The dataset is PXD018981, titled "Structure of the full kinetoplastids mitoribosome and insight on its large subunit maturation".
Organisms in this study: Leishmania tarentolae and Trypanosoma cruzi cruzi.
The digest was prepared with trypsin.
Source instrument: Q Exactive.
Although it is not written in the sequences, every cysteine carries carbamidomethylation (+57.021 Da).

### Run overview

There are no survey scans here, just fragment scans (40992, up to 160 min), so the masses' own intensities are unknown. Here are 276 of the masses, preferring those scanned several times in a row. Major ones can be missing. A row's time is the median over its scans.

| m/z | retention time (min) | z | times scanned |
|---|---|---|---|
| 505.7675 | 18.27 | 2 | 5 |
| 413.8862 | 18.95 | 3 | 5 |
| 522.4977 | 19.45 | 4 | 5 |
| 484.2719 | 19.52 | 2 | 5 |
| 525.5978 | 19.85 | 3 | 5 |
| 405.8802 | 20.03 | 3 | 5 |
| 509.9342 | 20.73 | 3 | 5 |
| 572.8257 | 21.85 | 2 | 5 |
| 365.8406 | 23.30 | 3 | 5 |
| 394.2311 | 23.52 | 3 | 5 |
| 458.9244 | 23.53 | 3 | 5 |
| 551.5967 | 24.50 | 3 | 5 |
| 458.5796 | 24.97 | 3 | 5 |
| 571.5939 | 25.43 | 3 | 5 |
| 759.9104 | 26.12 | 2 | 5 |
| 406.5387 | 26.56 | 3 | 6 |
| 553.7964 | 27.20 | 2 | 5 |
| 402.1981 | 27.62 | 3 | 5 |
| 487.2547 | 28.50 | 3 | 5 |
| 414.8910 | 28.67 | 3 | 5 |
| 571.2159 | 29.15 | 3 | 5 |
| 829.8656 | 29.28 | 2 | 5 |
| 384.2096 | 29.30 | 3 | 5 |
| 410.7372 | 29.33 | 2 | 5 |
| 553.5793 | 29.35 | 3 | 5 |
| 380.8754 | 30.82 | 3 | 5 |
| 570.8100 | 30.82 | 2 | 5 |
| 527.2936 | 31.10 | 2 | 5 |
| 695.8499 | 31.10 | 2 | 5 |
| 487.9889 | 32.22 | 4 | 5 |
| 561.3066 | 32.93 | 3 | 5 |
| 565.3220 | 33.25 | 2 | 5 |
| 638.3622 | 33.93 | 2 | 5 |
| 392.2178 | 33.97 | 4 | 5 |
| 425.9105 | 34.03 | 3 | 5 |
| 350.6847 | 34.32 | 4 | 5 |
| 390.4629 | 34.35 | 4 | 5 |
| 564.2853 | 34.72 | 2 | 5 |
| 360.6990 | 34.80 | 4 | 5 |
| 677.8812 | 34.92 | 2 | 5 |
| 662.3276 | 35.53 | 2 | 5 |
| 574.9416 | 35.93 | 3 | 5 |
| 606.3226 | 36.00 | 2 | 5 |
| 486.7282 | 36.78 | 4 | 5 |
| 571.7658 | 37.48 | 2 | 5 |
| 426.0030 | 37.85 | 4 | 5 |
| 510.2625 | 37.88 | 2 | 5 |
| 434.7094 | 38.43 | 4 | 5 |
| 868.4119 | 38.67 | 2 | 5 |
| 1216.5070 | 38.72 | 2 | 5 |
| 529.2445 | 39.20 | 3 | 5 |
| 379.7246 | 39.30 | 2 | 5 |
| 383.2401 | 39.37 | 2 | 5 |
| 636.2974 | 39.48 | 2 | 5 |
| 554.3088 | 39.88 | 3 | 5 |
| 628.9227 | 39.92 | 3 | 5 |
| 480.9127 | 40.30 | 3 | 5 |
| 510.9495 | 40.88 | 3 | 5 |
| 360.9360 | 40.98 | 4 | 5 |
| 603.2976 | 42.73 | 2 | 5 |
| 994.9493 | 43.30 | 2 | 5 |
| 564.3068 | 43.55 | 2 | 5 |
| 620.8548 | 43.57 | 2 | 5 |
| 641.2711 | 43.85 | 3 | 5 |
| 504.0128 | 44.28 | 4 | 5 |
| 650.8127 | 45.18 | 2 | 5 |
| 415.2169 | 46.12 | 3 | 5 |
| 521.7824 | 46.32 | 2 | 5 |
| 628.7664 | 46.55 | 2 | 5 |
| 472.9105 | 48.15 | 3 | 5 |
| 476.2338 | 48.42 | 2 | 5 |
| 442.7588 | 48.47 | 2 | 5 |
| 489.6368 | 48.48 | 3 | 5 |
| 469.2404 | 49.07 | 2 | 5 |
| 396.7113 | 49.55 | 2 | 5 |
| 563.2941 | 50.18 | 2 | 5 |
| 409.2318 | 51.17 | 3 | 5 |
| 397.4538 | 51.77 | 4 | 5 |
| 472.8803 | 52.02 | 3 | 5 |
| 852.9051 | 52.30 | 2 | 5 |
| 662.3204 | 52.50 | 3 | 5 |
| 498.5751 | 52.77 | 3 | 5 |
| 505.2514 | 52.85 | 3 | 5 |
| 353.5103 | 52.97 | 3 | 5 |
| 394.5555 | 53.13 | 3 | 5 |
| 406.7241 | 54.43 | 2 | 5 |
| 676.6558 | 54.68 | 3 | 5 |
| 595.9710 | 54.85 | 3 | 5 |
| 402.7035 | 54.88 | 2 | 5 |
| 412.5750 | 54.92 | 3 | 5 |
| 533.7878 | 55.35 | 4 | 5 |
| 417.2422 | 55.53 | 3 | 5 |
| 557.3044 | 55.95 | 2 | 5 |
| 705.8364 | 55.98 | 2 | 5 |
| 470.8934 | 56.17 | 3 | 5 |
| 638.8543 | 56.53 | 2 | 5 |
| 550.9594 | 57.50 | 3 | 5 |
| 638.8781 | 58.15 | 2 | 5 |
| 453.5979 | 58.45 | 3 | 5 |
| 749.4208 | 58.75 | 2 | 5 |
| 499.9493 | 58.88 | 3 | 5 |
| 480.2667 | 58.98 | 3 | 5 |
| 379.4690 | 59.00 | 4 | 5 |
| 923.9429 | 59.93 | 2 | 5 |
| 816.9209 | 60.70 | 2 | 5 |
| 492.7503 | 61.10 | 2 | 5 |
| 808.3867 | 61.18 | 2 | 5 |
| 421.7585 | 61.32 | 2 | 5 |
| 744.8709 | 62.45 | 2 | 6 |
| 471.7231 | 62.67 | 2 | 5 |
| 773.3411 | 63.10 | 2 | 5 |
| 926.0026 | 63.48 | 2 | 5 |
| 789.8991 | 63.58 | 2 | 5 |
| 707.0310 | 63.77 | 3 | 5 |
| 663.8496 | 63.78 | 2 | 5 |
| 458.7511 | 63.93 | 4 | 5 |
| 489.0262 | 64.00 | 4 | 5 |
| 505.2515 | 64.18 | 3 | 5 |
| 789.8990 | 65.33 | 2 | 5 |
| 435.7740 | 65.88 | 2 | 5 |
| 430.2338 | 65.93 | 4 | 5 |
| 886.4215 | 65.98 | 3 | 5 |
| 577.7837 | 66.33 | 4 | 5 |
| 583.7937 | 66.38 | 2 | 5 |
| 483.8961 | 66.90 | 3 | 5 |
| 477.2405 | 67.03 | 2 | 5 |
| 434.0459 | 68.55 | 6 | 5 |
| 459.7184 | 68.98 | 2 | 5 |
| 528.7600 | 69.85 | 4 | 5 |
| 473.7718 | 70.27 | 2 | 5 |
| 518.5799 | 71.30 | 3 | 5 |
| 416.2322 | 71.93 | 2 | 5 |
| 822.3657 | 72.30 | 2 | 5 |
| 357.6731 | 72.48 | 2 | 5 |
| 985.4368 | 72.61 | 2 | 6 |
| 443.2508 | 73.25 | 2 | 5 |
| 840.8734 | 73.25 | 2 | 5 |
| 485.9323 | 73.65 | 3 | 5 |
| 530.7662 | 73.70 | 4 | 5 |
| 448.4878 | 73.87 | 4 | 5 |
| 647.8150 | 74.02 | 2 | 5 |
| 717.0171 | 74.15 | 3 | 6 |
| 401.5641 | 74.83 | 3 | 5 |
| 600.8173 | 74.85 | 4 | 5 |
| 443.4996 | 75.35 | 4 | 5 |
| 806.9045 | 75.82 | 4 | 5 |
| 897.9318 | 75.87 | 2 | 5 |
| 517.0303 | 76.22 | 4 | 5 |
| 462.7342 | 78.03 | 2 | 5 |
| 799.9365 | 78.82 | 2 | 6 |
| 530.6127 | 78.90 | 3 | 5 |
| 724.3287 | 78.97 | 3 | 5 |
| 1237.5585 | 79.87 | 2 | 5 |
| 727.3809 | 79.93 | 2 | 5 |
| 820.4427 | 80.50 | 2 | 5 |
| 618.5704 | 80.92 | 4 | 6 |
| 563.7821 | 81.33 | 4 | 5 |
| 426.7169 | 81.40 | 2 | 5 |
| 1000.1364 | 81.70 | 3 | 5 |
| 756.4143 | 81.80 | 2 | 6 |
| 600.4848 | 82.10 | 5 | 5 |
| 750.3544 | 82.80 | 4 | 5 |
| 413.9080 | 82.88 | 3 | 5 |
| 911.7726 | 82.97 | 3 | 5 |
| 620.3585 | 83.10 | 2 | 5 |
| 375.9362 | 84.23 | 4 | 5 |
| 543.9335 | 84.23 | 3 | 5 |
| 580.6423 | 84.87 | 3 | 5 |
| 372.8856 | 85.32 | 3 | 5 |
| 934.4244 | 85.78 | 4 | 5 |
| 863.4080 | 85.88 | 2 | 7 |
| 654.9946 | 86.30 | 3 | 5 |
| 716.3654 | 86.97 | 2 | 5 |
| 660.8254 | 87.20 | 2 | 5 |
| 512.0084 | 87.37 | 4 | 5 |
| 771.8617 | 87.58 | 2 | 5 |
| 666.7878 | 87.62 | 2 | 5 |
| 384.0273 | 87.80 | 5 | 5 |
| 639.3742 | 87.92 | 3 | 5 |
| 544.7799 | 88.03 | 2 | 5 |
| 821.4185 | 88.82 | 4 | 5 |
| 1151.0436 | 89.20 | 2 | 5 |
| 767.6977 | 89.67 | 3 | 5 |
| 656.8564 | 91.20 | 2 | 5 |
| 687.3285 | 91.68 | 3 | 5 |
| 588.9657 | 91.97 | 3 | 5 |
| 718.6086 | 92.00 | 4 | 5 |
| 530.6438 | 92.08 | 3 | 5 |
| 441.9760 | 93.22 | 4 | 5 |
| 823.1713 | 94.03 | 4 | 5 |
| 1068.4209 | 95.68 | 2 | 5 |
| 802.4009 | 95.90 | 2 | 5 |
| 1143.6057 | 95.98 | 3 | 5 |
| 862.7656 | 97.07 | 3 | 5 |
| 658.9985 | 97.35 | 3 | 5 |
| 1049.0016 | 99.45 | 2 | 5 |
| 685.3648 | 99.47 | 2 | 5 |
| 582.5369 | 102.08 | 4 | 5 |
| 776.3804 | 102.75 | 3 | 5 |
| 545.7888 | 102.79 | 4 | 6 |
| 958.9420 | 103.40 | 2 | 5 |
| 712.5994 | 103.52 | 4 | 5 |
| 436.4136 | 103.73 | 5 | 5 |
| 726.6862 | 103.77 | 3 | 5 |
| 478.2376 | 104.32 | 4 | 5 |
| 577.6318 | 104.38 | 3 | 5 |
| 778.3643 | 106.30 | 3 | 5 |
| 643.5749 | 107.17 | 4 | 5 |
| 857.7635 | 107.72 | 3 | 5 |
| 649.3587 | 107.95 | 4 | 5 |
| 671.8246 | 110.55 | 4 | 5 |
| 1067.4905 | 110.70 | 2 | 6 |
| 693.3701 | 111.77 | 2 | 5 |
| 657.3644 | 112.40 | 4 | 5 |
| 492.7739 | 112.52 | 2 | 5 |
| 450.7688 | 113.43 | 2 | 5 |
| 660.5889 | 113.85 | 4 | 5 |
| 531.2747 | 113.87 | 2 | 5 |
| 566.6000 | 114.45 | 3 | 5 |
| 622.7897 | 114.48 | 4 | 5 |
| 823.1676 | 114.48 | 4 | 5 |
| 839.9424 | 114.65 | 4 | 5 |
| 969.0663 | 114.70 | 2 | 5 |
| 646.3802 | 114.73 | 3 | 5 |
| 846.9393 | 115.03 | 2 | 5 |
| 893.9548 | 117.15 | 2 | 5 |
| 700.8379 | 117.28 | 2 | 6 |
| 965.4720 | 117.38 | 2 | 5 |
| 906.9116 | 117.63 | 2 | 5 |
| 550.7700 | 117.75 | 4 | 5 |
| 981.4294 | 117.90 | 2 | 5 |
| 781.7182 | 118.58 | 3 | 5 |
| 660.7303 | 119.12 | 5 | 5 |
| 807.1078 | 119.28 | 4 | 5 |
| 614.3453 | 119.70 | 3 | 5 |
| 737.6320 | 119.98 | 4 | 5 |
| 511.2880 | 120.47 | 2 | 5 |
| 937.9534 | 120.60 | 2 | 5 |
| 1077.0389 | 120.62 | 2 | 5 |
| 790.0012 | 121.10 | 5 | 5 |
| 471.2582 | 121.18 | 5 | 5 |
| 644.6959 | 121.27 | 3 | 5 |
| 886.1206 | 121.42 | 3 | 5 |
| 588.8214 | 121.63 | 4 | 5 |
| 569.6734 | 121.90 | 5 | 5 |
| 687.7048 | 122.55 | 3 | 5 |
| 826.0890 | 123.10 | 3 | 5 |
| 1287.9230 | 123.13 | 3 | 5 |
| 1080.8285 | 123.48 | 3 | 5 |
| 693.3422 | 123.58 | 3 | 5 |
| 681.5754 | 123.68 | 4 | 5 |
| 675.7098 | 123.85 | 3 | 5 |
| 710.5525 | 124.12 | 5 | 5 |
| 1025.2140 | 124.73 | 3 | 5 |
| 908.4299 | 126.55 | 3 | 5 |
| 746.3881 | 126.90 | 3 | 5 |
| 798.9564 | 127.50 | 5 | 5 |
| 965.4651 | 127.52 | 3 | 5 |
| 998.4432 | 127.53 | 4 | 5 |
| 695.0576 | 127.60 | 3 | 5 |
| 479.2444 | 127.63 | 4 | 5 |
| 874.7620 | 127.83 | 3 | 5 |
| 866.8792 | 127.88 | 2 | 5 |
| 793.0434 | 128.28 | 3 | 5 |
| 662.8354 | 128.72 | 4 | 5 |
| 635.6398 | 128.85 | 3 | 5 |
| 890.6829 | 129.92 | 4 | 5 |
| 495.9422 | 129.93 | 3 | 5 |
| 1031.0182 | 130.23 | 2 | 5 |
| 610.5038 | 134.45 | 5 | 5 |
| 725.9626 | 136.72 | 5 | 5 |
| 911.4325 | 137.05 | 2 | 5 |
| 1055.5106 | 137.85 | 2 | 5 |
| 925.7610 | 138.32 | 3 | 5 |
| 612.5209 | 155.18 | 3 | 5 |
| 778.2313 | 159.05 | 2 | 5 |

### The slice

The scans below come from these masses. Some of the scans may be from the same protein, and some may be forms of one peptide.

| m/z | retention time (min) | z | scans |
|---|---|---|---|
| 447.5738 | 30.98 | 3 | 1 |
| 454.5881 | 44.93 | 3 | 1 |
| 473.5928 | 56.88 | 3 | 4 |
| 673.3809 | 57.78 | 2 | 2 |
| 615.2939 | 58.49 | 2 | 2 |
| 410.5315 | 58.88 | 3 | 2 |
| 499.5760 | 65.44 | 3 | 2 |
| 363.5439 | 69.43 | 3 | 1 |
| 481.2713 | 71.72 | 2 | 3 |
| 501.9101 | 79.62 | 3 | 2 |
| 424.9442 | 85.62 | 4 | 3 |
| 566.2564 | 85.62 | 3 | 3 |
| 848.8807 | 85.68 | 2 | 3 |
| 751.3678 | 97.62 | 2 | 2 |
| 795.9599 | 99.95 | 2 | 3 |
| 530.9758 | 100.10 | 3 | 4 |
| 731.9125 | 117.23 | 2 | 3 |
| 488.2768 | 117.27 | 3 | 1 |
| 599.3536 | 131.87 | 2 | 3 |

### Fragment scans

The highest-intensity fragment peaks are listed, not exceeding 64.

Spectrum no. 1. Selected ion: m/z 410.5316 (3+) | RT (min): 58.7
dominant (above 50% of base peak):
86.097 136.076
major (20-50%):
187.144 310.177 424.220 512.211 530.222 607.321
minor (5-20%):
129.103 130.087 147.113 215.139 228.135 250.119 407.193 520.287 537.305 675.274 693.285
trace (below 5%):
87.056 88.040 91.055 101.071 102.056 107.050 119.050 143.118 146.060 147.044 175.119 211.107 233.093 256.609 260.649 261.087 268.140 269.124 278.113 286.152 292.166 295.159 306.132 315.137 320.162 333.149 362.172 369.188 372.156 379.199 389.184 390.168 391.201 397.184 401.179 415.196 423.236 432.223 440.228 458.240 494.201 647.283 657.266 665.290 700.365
Likeliest peptide: EREDYLNYK
How sure: 99%
Alternatives: -
Source protein: Uncharacterized protein (LtaPh_2809900, A0A640KKK0)
Ion assignments:
mz,ion
147.113,y1
310.177,y2
424.220,y3
537.305,y4
700.365,y5
286.152,b2
415.196,b3
530.222,b4
693.285,b5
129.103,y1-H2O
130.087,y1-NH3
292.166,y2-H2O
407.193,y3-NH3
268.140,b2-H2O
269.124,b2-NH3
397.184,b3-H2O
512.211,b4-H2O
256.609,b4-H2O 2+
675.274,b5-H2O
102.056,a1
665.290,a5
228.135,int LN
250.119,int NY-CO
278.113,int NY
391.201,int YLN
401.179,int RED
86.097,imm(L/I)
87.056,imm(N)
88.040,imm(D)
136.076,imm(Y)

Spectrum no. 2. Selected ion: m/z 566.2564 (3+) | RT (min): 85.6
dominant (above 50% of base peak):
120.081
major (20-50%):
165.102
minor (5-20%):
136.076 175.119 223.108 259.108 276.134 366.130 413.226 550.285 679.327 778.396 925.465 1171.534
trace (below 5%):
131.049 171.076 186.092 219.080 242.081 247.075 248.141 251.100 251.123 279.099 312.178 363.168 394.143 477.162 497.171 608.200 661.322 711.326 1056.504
Likeliest peptide: FQSYDMFVEHTHR
How sure: 99%
Alternatives: -
Source protein: Uncharacterized protein (LtaPh_2809900, A0A640KKK0)
Ion assignments:
mz,ion
175.119,y1
312.178,y2
413.226,y3
550.285,y4
679.327,y5
778.396,y6
925.465,y7
1056.504,y8
1171.534,y9
276.134,b2
363.168,b3
661.322,y5-H2O
259.108,b2-NH3
248.141,a2
219.080,int DM-CO
223.108,int SY-CO
247.075,int DM
251.100,int SY
279.099,int YD
366.130,int SYD
394.143,int DMF
497.171,int SYDM
120.081,imm(F)
136.076,imm(Y)

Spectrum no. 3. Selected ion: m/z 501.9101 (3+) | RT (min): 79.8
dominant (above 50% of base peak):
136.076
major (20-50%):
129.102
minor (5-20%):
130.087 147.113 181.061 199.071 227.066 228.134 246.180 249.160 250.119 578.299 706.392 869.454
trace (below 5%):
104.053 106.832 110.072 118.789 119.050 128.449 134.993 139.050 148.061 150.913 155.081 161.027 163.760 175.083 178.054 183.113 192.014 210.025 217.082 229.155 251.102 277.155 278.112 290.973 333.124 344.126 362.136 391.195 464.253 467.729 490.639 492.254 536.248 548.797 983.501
Likeliest peptide: EDYLNYKNSMVK
How sure: 99%
Alternatives: -
Source protein: Uncharacterized protein (LtaPh_2809900, A0A640KKK0)
Ion assignments:
mz,ion
147.113,y1
246.180,y2
464.253,y4
578.299,y5
706.392,y6
869.454,y7
983.501,y8
492.254,y8 2+
548.797,y9 2+
129.102,y1-H2O
130.087,y1-NH3
229.155,y2-NH3
227.066,b2-H2O
217.082,a2
228.134,int LN
249.160,int YL-CO
250.119,int NY-CO
277.155,int YL
278.112,int NY
333.124,int NSM
391.195,int YLN
104.053,imm(M)
136.076,imm(Y)

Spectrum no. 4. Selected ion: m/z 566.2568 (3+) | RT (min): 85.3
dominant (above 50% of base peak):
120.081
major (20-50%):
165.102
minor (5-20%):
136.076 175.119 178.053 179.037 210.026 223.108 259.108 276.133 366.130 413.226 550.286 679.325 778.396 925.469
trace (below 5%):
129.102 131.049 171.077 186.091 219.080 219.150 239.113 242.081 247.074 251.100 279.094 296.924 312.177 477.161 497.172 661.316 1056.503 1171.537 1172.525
Same precursor as scan 2 and at about the same time. Shared peaks include that scan's y2, y3, y4, y5, y6, y7, y8 and y9.
Likeliest peptide: FQSYDMFVEHTHR
How sure: 99%
Alternatives: -
Source protein: Uncharacterized protein (LtaPh_2809900, A0A640KKK0)
Ion assignments:
mz,ion
175.119,y1
312.177,y2
413.226,y3
550.286,y4
679.325,y5
778.396,y6
925.469,y7
1056.503,y8
1171.537,y9
276.133,b2
661.316,y5-H2O
259.108,b2-NH3
219.080,int DM-CO
223.108,int SY-CO
239.113,int HT
247.074,int DM
251.100,int SY
366.130,int SYD
497.172,int SYDM
120.081,imm(F)
136.076,imm(Y)

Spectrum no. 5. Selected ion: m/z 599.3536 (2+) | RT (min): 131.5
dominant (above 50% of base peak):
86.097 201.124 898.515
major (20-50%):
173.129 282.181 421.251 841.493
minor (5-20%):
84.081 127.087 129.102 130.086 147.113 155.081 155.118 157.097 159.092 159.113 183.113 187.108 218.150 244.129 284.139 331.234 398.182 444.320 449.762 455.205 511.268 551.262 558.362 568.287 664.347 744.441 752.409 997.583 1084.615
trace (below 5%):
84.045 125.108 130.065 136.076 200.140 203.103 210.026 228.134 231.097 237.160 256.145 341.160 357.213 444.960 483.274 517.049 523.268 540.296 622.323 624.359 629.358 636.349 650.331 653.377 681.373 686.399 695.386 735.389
Likeliest peptide: LSVGPWNILAK
How sure: 99%
Alternatives: -
Source protein: Uncharacterized protein (LtaPh_2809900, A0A640KKK0)
Ion assignments:
mz,ion
147.113,y1
218.150,y2
331.234,y3
444.320,y4
558.362,y5
744.441,y6
841.493,y7
421.251,y7 2+
898.515,y8
449.762,y8 2+
997.583,y9
1084.615,y10
201.124,b2
357.213,b4
129.102,y1-H2O
130.086,y1-NH3
200.140,y2-H2O
183.113,b2-H2O
282.181,b3-H2O
173.129,a2
127.087,int GP-CO
155.081,int GP
157.097,int VG
159.113,int SV-CO
187.108,int SV
228.134,int NI
244.129,int SVG
256.145,int PW-CO
284.139,int PW
341.160,int GPW
398.182,int PWN
455.205,int GPWN
511.268,int PWNI
695.386,int PWNILA
84.081,imm(K-NH3)
86.097,imm(L/I)
159.092,imm(W)

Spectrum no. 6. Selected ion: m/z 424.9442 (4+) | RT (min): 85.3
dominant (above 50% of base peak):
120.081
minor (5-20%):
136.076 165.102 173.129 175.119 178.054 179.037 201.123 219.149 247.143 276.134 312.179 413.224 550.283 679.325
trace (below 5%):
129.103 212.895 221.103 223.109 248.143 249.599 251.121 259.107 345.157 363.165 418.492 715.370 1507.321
The same neutral mass as scan 2, at another charge and at about the same time. The peaks in common include that scan's b2, b3, y1, y2, y3, y4 and y5.
Likeliest peptide: FQSYDMFVEHTHR
How sure: 99%
Alternatives: -
Source protein: Uncharacterized protein (LtaPh_2809900, A0A640KKK0)
Ion assignments:
mz,ion
175.119,y1
312.179,y2
413.224,y3
550.283,y4
679.325,y5
276.134,b2
363.165,b3
259.107,b2-NH3
345.157,b3-H2O
248.143,a2
219.149,int FV-CO
247.143,int FV
120.081,imm(F)
136.076,imm(Y)

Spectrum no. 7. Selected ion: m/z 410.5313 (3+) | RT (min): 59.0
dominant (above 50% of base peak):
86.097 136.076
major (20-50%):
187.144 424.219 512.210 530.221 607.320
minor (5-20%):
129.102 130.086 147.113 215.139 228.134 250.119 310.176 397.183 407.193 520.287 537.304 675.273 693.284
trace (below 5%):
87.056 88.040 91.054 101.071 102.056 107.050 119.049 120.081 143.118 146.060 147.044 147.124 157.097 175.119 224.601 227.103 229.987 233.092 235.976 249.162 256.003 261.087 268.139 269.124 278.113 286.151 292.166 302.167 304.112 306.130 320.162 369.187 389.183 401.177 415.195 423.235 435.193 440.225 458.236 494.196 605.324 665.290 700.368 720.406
Same precursor as scan 1 and at about the same time. Recurring here: that scan's b3, b4, b5, y1, y2, y3, y4 and y5.
Likeliest peptide: EREDYLNYK
How sure: 99%
Alternatives: -
Source protein: Uncharacterized protein (LtaPh_2809900, A0A640KKK0)
Ion assignments:
mz,ion
147.113,y1
310.176,y2
424.219,y3
537.304,y4
700.368,y5
286.151,b2
415.195,b3
530.221,b4
693.284,b5
129.102,y1-H2O
130.086,y1-NH3
292.166,y2-H2O
407.193,y3-NH3
268.139,b2-H2O
269.124,b2-NH3
397.183,b3-H2O
512.210,b4-H2O
675.273,b5-H2O
102.056,a1
665.290,a5
228.134,int LN
250.119,int NY-CO
278.113,int NY
401.177,int RED
86.097,imm(L/I)
87.056,imm(N)
88.040,imm(D)
136.076,imm(Y)
Likely interfering peptide: TLSPTFR/2 at m/z 411.23, with y1 175.119, b2 215.139, y3 423.235, y4 520.287, y5 607.320, y6 720.406

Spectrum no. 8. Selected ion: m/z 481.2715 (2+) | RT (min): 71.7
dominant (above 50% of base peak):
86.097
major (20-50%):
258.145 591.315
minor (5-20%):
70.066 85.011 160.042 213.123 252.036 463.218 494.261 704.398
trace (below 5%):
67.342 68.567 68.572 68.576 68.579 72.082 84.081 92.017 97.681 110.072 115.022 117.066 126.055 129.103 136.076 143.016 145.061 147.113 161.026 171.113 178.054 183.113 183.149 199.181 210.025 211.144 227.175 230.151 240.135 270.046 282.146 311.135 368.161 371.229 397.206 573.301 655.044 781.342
Likeliest peptide: SGLLPPSYK
How sure: 99%
Alternatives: -
Source protein: Uncharacterized protein (LtaPh_2809900, A0A640KKK0)
Ion assignments:
mz,ion
147.113,y1
397.206,y3
494.261,y4
591.315,y5
704.398,y6
145.061,b2
258.145,b3
371.229,b4
129.103,y1-H2O
573.301,y5-H2O
240.135,b3-H2O
117.066,a2
230.151,a3
171.113,int GL
183.149,int LP-CO
199.181,int LL-CO
211.144,int LP
227.175,int LL
282.146,int PPS
70.066,imm(P)
84.081,imm(K-NH3)
86.097,imm(L/I)
136.076,imm(Y)

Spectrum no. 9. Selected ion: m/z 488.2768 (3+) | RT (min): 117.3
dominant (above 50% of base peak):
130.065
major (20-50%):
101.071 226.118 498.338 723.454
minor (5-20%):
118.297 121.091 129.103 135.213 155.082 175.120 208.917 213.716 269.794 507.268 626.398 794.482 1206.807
Likeliest peptide: SPQLWGAPGAPIIR
How sure: 90%
Alternatives: -
Source protein: Uncharacterized protein (LtaPh_2809900, A0A640KKK0)
Ion assignments:
mz,ion
175.120,y1
498.338,y4
626.398,y6
723.454,y7
794.482,y8
226.118,int GAP
101.071,imm(Q)

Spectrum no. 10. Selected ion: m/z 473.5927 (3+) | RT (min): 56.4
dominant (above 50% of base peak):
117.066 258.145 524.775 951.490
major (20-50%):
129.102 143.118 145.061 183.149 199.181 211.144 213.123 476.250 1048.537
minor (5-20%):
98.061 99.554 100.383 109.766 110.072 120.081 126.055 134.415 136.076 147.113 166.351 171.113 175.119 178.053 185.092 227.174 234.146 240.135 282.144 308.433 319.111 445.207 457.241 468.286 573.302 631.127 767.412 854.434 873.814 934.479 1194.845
Compared with scan 8, the neutral mass is about 457.23 Da heavier. Shared peaks include that scan's b2, b3 and y1. Moved by the same mass: that scan's y3 to 854.434 (y7 here), y4 to 951.490 (y8 here), y5 to 1048.537 (y9 here).
Likeliest peptide: SGLLPPSYKQNSK
How sure: 99%
Alternatives: -
Source protein: Uncharacterized protein (LtaPh_2809900, A0A640KKK0)
Ion assignments:
mz,ion
147.113,y1
234.146,y2
476.250,y4
767.412,y6
854.434,y7
951.490,y8
1048.537,y9
524.775,y9 2+
145.061,b2
258.145,b3
468.286,b5
129.102,y1-H2O
240.135,b3-H2O
117.066,a2
143.118,int GL-CO
171.113,int GL
183.149,int LP-CO
185.092,int PS
199.181,int LL-CO
211.144,int LP
227.174,int LL
282.144,int PPS
445.207,int PPSY
573.302,int PPSYK
136.076,imm(Y)

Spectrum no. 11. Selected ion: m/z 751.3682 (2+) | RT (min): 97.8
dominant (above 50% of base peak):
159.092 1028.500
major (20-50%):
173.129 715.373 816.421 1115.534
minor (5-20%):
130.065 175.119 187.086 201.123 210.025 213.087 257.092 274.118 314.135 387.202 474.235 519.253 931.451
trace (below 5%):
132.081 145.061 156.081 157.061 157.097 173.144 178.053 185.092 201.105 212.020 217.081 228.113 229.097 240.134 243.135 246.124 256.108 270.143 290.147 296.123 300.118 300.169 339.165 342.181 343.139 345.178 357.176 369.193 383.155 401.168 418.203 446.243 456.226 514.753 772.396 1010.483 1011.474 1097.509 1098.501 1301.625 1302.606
Likeliest peptide: SLWSPDTPVTQDR
How sure: 99%
Alternatives: -
Source protein: Uncharacterized protein (LtaPh_2809900, A0A640KKK0)
Ion assignments:
mz,ion
175.119,y1
290.147,y2
418.203,y3
519.253,y4
715.373,y6
816.421,y7
931.451,y8
1028.500,y9
514.753,y9 2+
1115.534,y10
201.123,b2
387.202,b3
474.235,b4
1010.483,y9-H2O
1011.474,y9-NH3
1098.501,y10-NH3
369.193,b3-H2O
456.226,b4-H2O
173.129,a2
446.243,a4
157.097,int SP-CO
185.092,int SP
213.087,int PD
217.081,int DT
246.124,int WS-CO
256.108,int WS-H2O
274.118,int WS
296.123,int PDT-H2O
300.118,int SPD
300.169,int LW
314.135,int PDT
401.168,int SPDT
159.092,imm(W)

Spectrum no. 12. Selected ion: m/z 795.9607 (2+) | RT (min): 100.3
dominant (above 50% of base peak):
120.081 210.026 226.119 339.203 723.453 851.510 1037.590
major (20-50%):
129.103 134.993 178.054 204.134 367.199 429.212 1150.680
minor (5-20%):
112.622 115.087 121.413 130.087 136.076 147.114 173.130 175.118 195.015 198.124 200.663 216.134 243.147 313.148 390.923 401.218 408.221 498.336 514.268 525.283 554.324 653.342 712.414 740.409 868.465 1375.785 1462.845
Against scan 9, the neutral mass is about 128.10 Da heavier. Recurring here: that scan's y1, y4 and y7.
Likeliest peptide: KSPQLWGAPGAPIIR
How sure: 99%
Alternatives: -
Source protein: Uncharacterized protein (LtaPh_2809900, A0A640KKK0)
Ion assignments:
mz,ion
175.118,y1
498.336,y4
723.453,y7
851.510,y9
1037.590,y10
1150.680,y11
1375.785,y13
216.134,b2
554.324,b5
740.409,b6
868.465,b8
198.124,b2-H2O
712.414,a6
226.119,int GAP
313.148,int SPQ
339.203,int PQL
525.283,int PQLW
653.342,int PQLWGA

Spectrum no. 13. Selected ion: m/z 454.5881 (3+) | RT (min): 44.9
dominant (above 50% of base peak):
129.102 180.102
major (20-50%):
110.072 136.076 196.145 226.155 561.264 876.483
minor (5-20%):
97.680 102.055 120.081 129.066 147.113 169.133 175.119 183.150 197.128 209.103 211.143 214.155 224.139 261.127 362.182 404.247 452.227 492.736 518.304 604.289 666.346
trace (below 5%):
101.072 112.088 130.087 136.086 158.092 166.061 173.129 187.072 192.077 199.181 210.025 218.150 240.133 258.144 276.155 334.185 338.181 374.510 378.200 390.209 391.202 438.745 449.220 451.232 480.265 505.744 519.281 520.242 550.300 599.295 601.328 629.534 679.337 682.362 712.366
Likeliest peptide: IM[+15.9949]PKPIFDKEK
How sure: 99%
Alternatives: -
Source protein: Uncharacterized protein (LtaPh_2809900, A0A640KKK0)
Ion assignments:
mz,ion
147.113,y1
276.155,y2
404.247,y3
519.281,y4
666.346,y5
876.483,y7
438.745,y7 2+
261.127,b2
129.102,y1-H2O
130.087,y1-NH3
258.144,y2-H2O
197.128,b2-CH4SO
102.055,imm(E)
120.081,imm(F)

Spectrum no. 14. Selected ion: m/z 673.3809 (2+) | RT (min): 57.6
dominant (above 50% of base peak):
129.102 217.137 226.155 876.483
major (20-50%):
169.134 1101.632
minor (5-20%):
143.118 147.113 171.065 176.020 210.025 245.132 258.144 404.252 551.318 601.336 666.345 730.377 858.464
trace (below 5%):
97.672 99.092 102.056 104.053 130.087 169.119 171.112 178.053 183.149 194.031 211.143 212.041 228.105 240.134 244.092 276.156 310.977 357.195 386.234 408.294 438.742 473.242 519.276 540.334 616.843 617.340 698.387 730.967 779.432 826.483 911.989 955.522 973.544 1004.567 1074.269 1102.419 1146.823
Against scan 13, the neutral mass is about 16.00 Da lighter. Shared peaks include scan 13's y1, y2, y3, y4, y5, y7 and y7 2+. Moved by the same mass: that scan's b2 to 245.132.
Likeliest peptide: IMPKPIFDKEK
How sure: 99%
Alternatives: -
Source protein: Uncharacterized protein (LtaPh_2809900, A0A640KKK0)
Ion assignments:
mz,ion
147.113,y1
276.156,y2
404.252,y3
519.276,y4
666.345,y5
779.432,y6
876.483,y7
438.742,y7 2+
1004.567,y8
1101.632,y9
551.318,y9 2+
616.843,y10 2+
245.132,b2
129.102,y1-H2O
130.087,y1-NH3
258.144,y2-H2O
858.464,y7-H2O
217.137,a2
183.149,int PI-CO
211.143,int PI
226.155,int PK
357.195,int MPK
473.242,int PIFD
601.336,int PIFDK
698.387,int PKPIFD
730.377,int PIFDKE
102.056,imm(E)
104.053,imm(M)
617.340,y10 2+ isotope

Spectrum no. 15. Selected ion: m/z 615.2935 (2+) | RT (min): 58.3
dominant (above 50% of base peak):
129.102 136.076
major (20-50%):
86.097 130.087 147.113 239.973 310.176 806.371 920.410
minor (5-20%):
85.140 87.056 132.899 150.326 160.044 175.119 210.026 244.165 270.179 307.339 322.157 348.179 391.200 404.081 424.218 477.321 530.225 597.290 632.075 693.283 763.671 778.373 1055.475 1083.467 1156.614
The same neutral mass as scan 7, in a different charge state. Shared peaks include that scan's b4, b5, y1, y2 and y3.
Likeliest peptide: EREDYLNYK
How sure: 99%
Alternatives: -
Source protein: Uncharacterized protein (LtaPh_2809900, A0A640KKK0)
Ion assignments:
mz,ion
147.113,y1
310.176,y2
424.218,y3
530.225,b4
693.283,b5
806.371,b6
920.410,b7
1083.467,b8
129.102,y1-H2O
130.087,y1-NH3
778.373,a6
1055.475,a8
391.200,int YLN
86.097,imm(L/I)
87.056,imm(N)
136.076,imm(Y)

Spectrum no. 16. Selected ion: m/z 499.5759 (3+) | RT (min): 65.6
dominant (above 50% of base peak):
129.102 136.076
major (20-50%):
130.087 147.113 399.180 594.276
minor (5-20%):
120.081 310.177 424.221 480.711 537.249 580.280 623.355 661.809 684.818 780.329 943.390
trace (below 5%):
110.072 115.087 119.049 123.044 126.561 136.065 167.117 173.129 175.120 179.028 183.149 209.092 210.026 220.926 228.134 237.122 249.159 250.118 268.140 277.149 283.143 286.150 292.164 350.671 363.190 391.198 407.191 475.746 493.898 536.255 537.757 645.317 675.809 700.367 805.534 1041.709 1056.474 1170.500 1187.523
Compared with scan 1, this peptide measures about 267.13 Da heavier. Recurring here: that scan's y1, y2, y3 and y5.
Likeliest peptide: [-17.0265]-QREREDYLNYK
How sure: 99%
Alternatives: -
Source protein: Uncharacterized protein (LtaPh_2809900, A0A640KKK0)
Ion assignments:
mz,ion
147.113,y1
310.177,y2
424.221,y3
700.367,y5
268.140,b2
277.149,b4 2+
399.180,b6 2+
480.711,b7 2+
537.249,b8 2+
594.276,b9 2+
675.809,b10 2+
129.102,y1-H2O
130.087,y1-NH3
292.164,y2-H2O
407.191,y3-NH3
536.255,b4-NH3
780.329,b6-NH3
943.390,b7-NH3
1056.474,b8-NH3
1170.500,b9-NH3
493.898,precursor-NH3 3+
228.134,int LN
286.150,int RE
391.198,int YLN
136.076,imm(Y)

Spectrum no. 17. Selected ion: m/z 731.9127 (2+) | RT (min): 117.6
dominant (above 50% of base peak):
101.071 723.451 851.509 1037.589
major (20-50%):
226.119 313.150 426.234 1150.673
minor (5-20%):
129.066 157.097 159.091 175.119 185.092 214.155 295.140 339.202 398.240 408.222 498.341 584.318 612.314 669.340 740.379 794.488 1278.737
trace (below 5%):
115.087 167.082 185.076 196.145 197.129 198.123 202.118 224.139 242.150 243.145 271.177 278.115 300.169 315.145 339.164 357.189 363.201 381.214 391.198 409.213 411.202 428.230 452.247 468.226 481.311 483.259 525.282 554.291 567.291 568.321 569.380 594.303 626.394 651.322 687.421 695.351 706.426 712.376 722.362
Same neutral mass as scan 9, in a different charge state and at about the same time. Recurring here: scan 9's y1, y4, y6, y7 and y8.
Likeliest peptide: SPQLWGAPGAPIIR
How sure: 99%
Alternatives: -
Source protein: Uncharacterized protein (LtaPh_2809900, A0A640KKK0)
Ion assignments:
mz,ion
175.119,y1
498.341,y4
569.380,y5
626.394,y6
723.451,y7
794.488,y8
851.509,y9
1037.589,y10
1150.673,y11
1278.737,y12
185.092,b2
313.150,b3
426.234,b4
612.314,b5
669.340,b6
740.379,b7
271.177,y2-NH3
481.311,y4-NH3
706.426,y7-NH3
167.082,b2-H2O
295.140,b3-H2O
408.222,b4-H2O
594.303,b5-H2O
651.322,b6-H2O
722.362,b7-H2O
157.097,a2
398.240,a4
584.318,a5
712.376,a7
129.066,int GA
198.123,int PQ-CO
214.155,int QL-CO
226.119,int PQ
242.150,int QL
300.169,int LW
315.145,int WGA
339.202,int PQL
428.230,int QLW
525.282,int PQLW
101.071,imm(Q)
159.091,imm(W)

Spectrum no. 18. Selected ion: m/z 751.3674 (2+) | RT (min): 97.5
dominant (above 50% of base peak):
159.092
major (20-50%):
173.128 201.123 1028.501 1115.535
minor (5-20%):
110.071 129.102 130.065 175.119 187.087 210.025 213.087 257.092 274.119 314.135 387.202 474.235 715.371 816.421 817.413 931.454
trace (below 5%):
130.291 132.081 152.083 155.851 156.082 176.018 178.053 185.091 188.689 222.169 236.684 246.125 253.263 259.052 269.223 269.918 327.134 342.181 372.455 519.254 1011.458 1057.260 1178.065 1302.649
The same precursor as scan 11 and at about the same time. The peaks in common include scan 11's b4, y1, y4, y6, y7, y8, y9 and y10.
Likeliest peptide: SLWSPDTPVTQDR
How sure: 99%
Alternatives: -
Source protein: Uncharacterized protein (LtaPh_2809900, A0A640KKK0)
Ion assignments:
mz,ion
175.119,y1
519.254,y4
715.371,y6
816.421,y7
931.454,y8
1028.501,y9
1115.535,y10
201.123,b2
387.202,b3
474.235,b4
173.128,a2
185.091,int SP
213.087,int PD
246.125,int WS-CO
274.119,int WS
314.135,int PDT
159.092,imm(W)

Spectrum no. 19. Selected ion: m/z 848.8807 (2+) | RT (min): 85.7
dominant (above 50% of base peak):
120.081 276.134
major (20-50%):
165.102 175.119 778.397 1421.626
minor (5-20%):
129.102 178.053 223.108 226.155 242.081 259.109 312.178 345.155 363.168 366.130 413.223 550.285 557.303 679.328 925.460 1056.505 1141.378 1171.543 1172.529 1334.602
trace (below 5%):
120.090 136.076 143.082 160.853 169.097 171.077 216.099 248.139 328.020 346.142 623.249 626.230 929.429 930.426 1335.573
Same neutral mass as scan 2, at another charge and at about the same time. Shared peaks include that scan's y2, y3, y4, y5, y6, y7, y8 and y9.
Likeliest peptide: FQSYDMFVEHTHR
How sure: 99%
Alternatives: -
Source protein: Uncharacterized protein (LtaPh_2809900, A0A640KKK0)
Ion assignments:
mz,ion
175.119,y1
312.178,y2
413.223,y3
550.285,y4
679.328,y5
778.397,y6
925.460,y7
1056.505,y8
1171.543,y9
1334.602,y10
1421.626,y11
276.134,b2
363.168,b3
259.109,b2-NH3
345.155,b3-H2O
346.142,b3-NH3
623.249,b5-H2O
248.139,a2
216.099,int QS
366.130,int SYD
120.081,imm(F)
136.076,imm(Y)

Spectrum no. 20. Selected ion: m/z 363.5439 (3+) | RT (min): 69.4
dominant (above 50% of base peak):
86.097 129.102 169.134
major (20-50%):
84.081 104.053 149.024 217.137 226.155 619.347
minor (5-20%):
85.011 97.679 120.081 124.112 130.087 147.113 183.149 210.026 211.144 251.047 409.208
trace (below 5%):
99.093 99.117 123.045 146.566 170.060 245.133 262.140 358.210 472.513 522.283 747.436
Compared with scan 14, this peptide measures about 257.14 Da lighter. The peaks in common include scan 14's b2 and y1. Moved by the same mass: that scan's y4 to 262.140 (y2 here), y5 to 409.208 (y3 here), y6 to 522.283 (y4 here), y7 to 619.347 (y5 here), y8 to 747.436 (y6 here).
Likeliest peptide: IMPKPIFDK
How sure: 99%
Alternatives: -
Source protein: Uncharacterized protein (LtaPh_2809900, A0A640KKK0)
Ion assignments:
mz,ion
147.113,y1
262.140,y2
409.208,y3
522.283,y4
619.347,y5
747.436,y6
245.133,b2
129.102,y1-H2O
130.087,y1-NH3
217.137,a2
183.149,int PI-CO
211.144,int PI
226.155,int PK
358.210,int PIF
84.081,imm(K-NH3)
86.097,imm(L/I)
104.053,imm(M)
120.081,imm(F)

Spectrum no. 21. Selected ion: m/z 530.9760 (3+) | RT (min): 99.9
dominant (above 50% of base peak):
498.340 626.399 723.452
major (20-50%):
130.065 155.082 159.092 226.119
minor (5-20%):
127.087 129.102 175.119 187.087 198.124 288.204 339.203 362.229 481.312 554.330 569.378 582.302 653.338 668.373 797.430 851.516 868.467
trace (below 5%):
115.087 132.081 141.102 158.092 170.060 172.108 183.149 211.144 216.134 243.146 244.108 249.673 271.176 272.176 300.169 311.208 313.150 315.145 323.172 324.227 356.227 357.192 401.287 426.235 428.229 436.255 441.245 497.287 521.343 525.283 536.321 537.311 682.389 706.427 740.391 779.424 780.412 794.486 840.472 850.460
Same neutral mass as scan 12, at another charge and at about the same time. The peaks in common include that scan's b2, b5, b8, y1, y4, y7 and y9.
Likeliest peptide: KSPQLWGAPGAPIIR
How sure: 99%
Alternatives: -
Source protein: Uncharacterized protein (LtaPh_2809900, A0A640KKK0)
Ion assignments:
mz,ion
175.119,y1
288.204,y2
401.287,y3
498.340,y4
249.673,y4 2+
569.378,y5
626.399,y6
723.452,y7
362.229,y7 2+
794.486,y8
851.516,y9
216.134,b2
441.245,b4
554.330,b5
797.430,b7
868.467,b8
158.092,y1-NH3
271.176,y2-NH3
481.312,y4-NH3
706.427,y7-NH3
198.124,b2-H2O
536.321,b5-H2O
779.424,b7-H2O
850.460,b8-H2O
840.472,a8
127.087,int PG-CO
155.082,int PG
183.149,int PI-CO
211.144,int PI
226.119,int PQ
244.108,int WG
272.176,int LW-CO
300.169,int LW
313.150,int SPQ
315.145,int WGA
323.172,int PGAP
324.227,int PII
339.203,int PQL
357.192,int LWG
426.235,int SPQL
428.229,int QLW
436.255,int PGAPI
525.283,int PQLW
582.302,int PQLWG
653.338,int PQLWGA
159.092,imm(W)

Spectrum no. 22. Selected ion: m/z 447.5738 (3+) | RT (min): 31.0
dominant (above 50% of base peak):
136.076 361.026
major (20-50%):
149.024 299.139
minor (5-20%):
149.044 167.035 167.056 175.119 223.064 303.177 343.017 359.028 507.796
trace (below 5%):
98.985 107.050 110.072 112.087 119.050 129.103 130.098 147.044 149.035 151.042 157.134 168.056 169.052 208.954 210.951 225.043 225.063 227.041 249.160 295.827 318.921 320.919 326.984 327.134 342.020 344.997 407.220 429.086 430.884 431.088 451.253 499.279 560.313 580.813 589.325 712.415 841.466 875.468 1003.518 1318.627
Likeliest peptide: YYLANRKEQR
How sure: 99%
Alternatives: -
Source protein: Uncharacterized protein (LtaPh_2809900, A0A640KKK0)
Ion assignments:
mz,ion
175.119,y1
303.177,y2
560.313,y4
451.253,y7 2+
507.796,y8 2+
589.325,y9 2+
327.134,b2
407.220,y6-NH3 2+
499.279,y8-NH3 2+
580.813,y9-NH3 2+
299.139,a2
112.087,imm(R-NH3)
136.076,imm(Y)

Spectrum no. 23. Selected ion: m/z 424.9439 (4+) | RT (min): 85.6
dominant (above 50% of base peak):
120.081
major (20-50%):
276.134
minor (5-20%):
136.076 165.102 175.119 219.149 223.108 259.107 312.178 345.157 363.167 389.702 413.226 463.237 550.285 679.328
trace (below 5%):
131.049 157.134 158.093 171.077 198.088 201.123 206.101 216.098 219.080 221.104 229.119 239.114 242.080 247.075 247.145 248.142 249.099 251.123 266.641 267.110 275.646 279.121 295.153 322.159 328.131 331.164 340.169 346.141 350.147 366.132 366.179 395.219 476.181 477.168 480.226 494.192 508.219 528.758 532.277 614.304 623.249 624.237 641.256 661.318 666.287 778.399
Same neutral mass as scan 19, in a different charge state and at about the same time. Recurring here: scan 19's b2, b3, y1, y2, y3, y4, y5 and y6.
Likeliest peptide: FQSYDMFVEHTHR
How sure: 99%
Alternatives: -
Source protein: Uncharacterized protein (LtaPh_2809900, A0A640KKK0)
Ion assignments:
mz,ion
175.119,y1
312.178,y2
413.226,y3
550.285,y4
275.646,y4 2+
679.328,y5
340.169,y5 2+
778.399,y6
389.702,y6 2+
463.237,y7 2+
528.758,y8 2+
276.134,b2
363.167,b3
641.256,b5
508.219,b12 3+
158.093,y1-NH3
295.153,y2-NH3
395.219,y3-H2O
532.277,y4-H2O
266.641,y4-H2O 2+
661.318,y5-H2O
331.164,y5-H2O 2+
259.107,b2-NH3
345.157,b3-H2O
346.141,b3-NH3
623.249,b5-H2O
248.142,a2
198.088,int QS-H2O
201.123,int VE-CO
216.098,int QS
219.080,int DM-CO
219.149,int FV-CO
221.104,int HT-H2O
229.119,int VE
239.114,int HT
247.075,int DM
247.145,int FV
249.099,int EH-H2O
267.110,int EH
366.132,int SYD
366.179,int VEH
494.192,int QSYD
120.081,imm(F)
136.076,imm(Y)

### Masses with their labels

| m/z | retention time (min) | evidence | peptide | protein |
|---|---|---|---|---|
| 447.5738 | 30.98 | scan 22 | YYLANRKEQR | Uncharacterized protein (A0A640KKK0) |
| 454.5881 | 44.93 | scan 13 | IM[+15.9949]PKPIFDKEK | Uncharacterized protein (A0A640KKK0) |
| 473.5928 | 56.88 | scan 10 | SGLLPPSYKQNSK | Uncharacterized protein (A0A640KKK0) |
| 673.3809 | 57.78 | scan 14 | IMPKPIFDKEK | Uncharacterized protein (A0A640KKK0) |
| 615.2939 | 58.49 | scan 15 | EREDYLNYK | Uncharacterized protein (A0A640KKK0) |
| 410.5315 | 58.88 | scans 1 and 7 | EREDYLNYK | Uncharacterized protein (A0A640KKK0) |
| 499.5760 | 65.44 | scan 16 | [-17.0265]-QREREDYLNYK | Uncharacterized protein (A0A640KKK0) |
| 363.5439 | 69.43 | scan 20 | IMPKPIFDK | Uncharacterized protein (A0A640KKK0) |
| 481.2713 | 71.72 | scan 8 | SGLLPPSYK | Uncharacterized protein (A0A640KKK0) |
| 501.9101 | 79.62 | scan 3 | EDYLNYKNSMVK | Uncharacterized protein (A0A640KKK0) |
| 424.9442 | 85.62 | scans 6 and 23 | FQSYDMFVEHTHR | Uncharacterized protein (A0A640KKK0) |
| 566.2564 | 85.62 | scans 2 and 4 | FQSYDMFVEHTHR | Uncharacterized protein (A0A640KKK0) |
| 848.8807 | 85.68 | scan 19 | FQSYDMFVEHTHR | Uncharacterized protein (A0A640KKK0) |
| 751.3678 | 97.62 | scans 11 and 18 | SLWSPDTPVTQDR | Uncharacterized protein (A0A640KKK0) |
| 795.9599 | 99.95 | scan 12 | KSPQLWGAPGAPIIR | Uncharacterized protein (A0A640KKK0) |
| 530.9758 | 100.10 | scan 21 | KSPQLWGAPGAPIIR | Uncharacterized protein (A0A640KKK0) |
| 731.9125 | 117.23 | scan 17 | SPQLWGAPGAPIIR | Uncharacterized protein (A0A640KKK0) |
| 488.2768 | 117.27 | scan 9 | SPQLWGAPGAPIIR | Uncharacterized protein (A0A640KKK0) |
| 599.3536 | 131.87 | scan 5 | LSVGPWNILAK | Uncharacterized protein (A0A640KKK0) |

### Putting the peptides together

- Scans 1, 2, 3, 4, 5, 6, 7, 8, 9, 10, 11, 12, 13, 14, 15, 16, 17, 18, 19, 20, 21, 22 and 23: 13 peptides of Uncharacterized protein (LtaPh_2809900, A0A640KKK0). These scans cover residues 17-31, 41-53, 75-87, 111-145 and 149-174 of its 189 residues.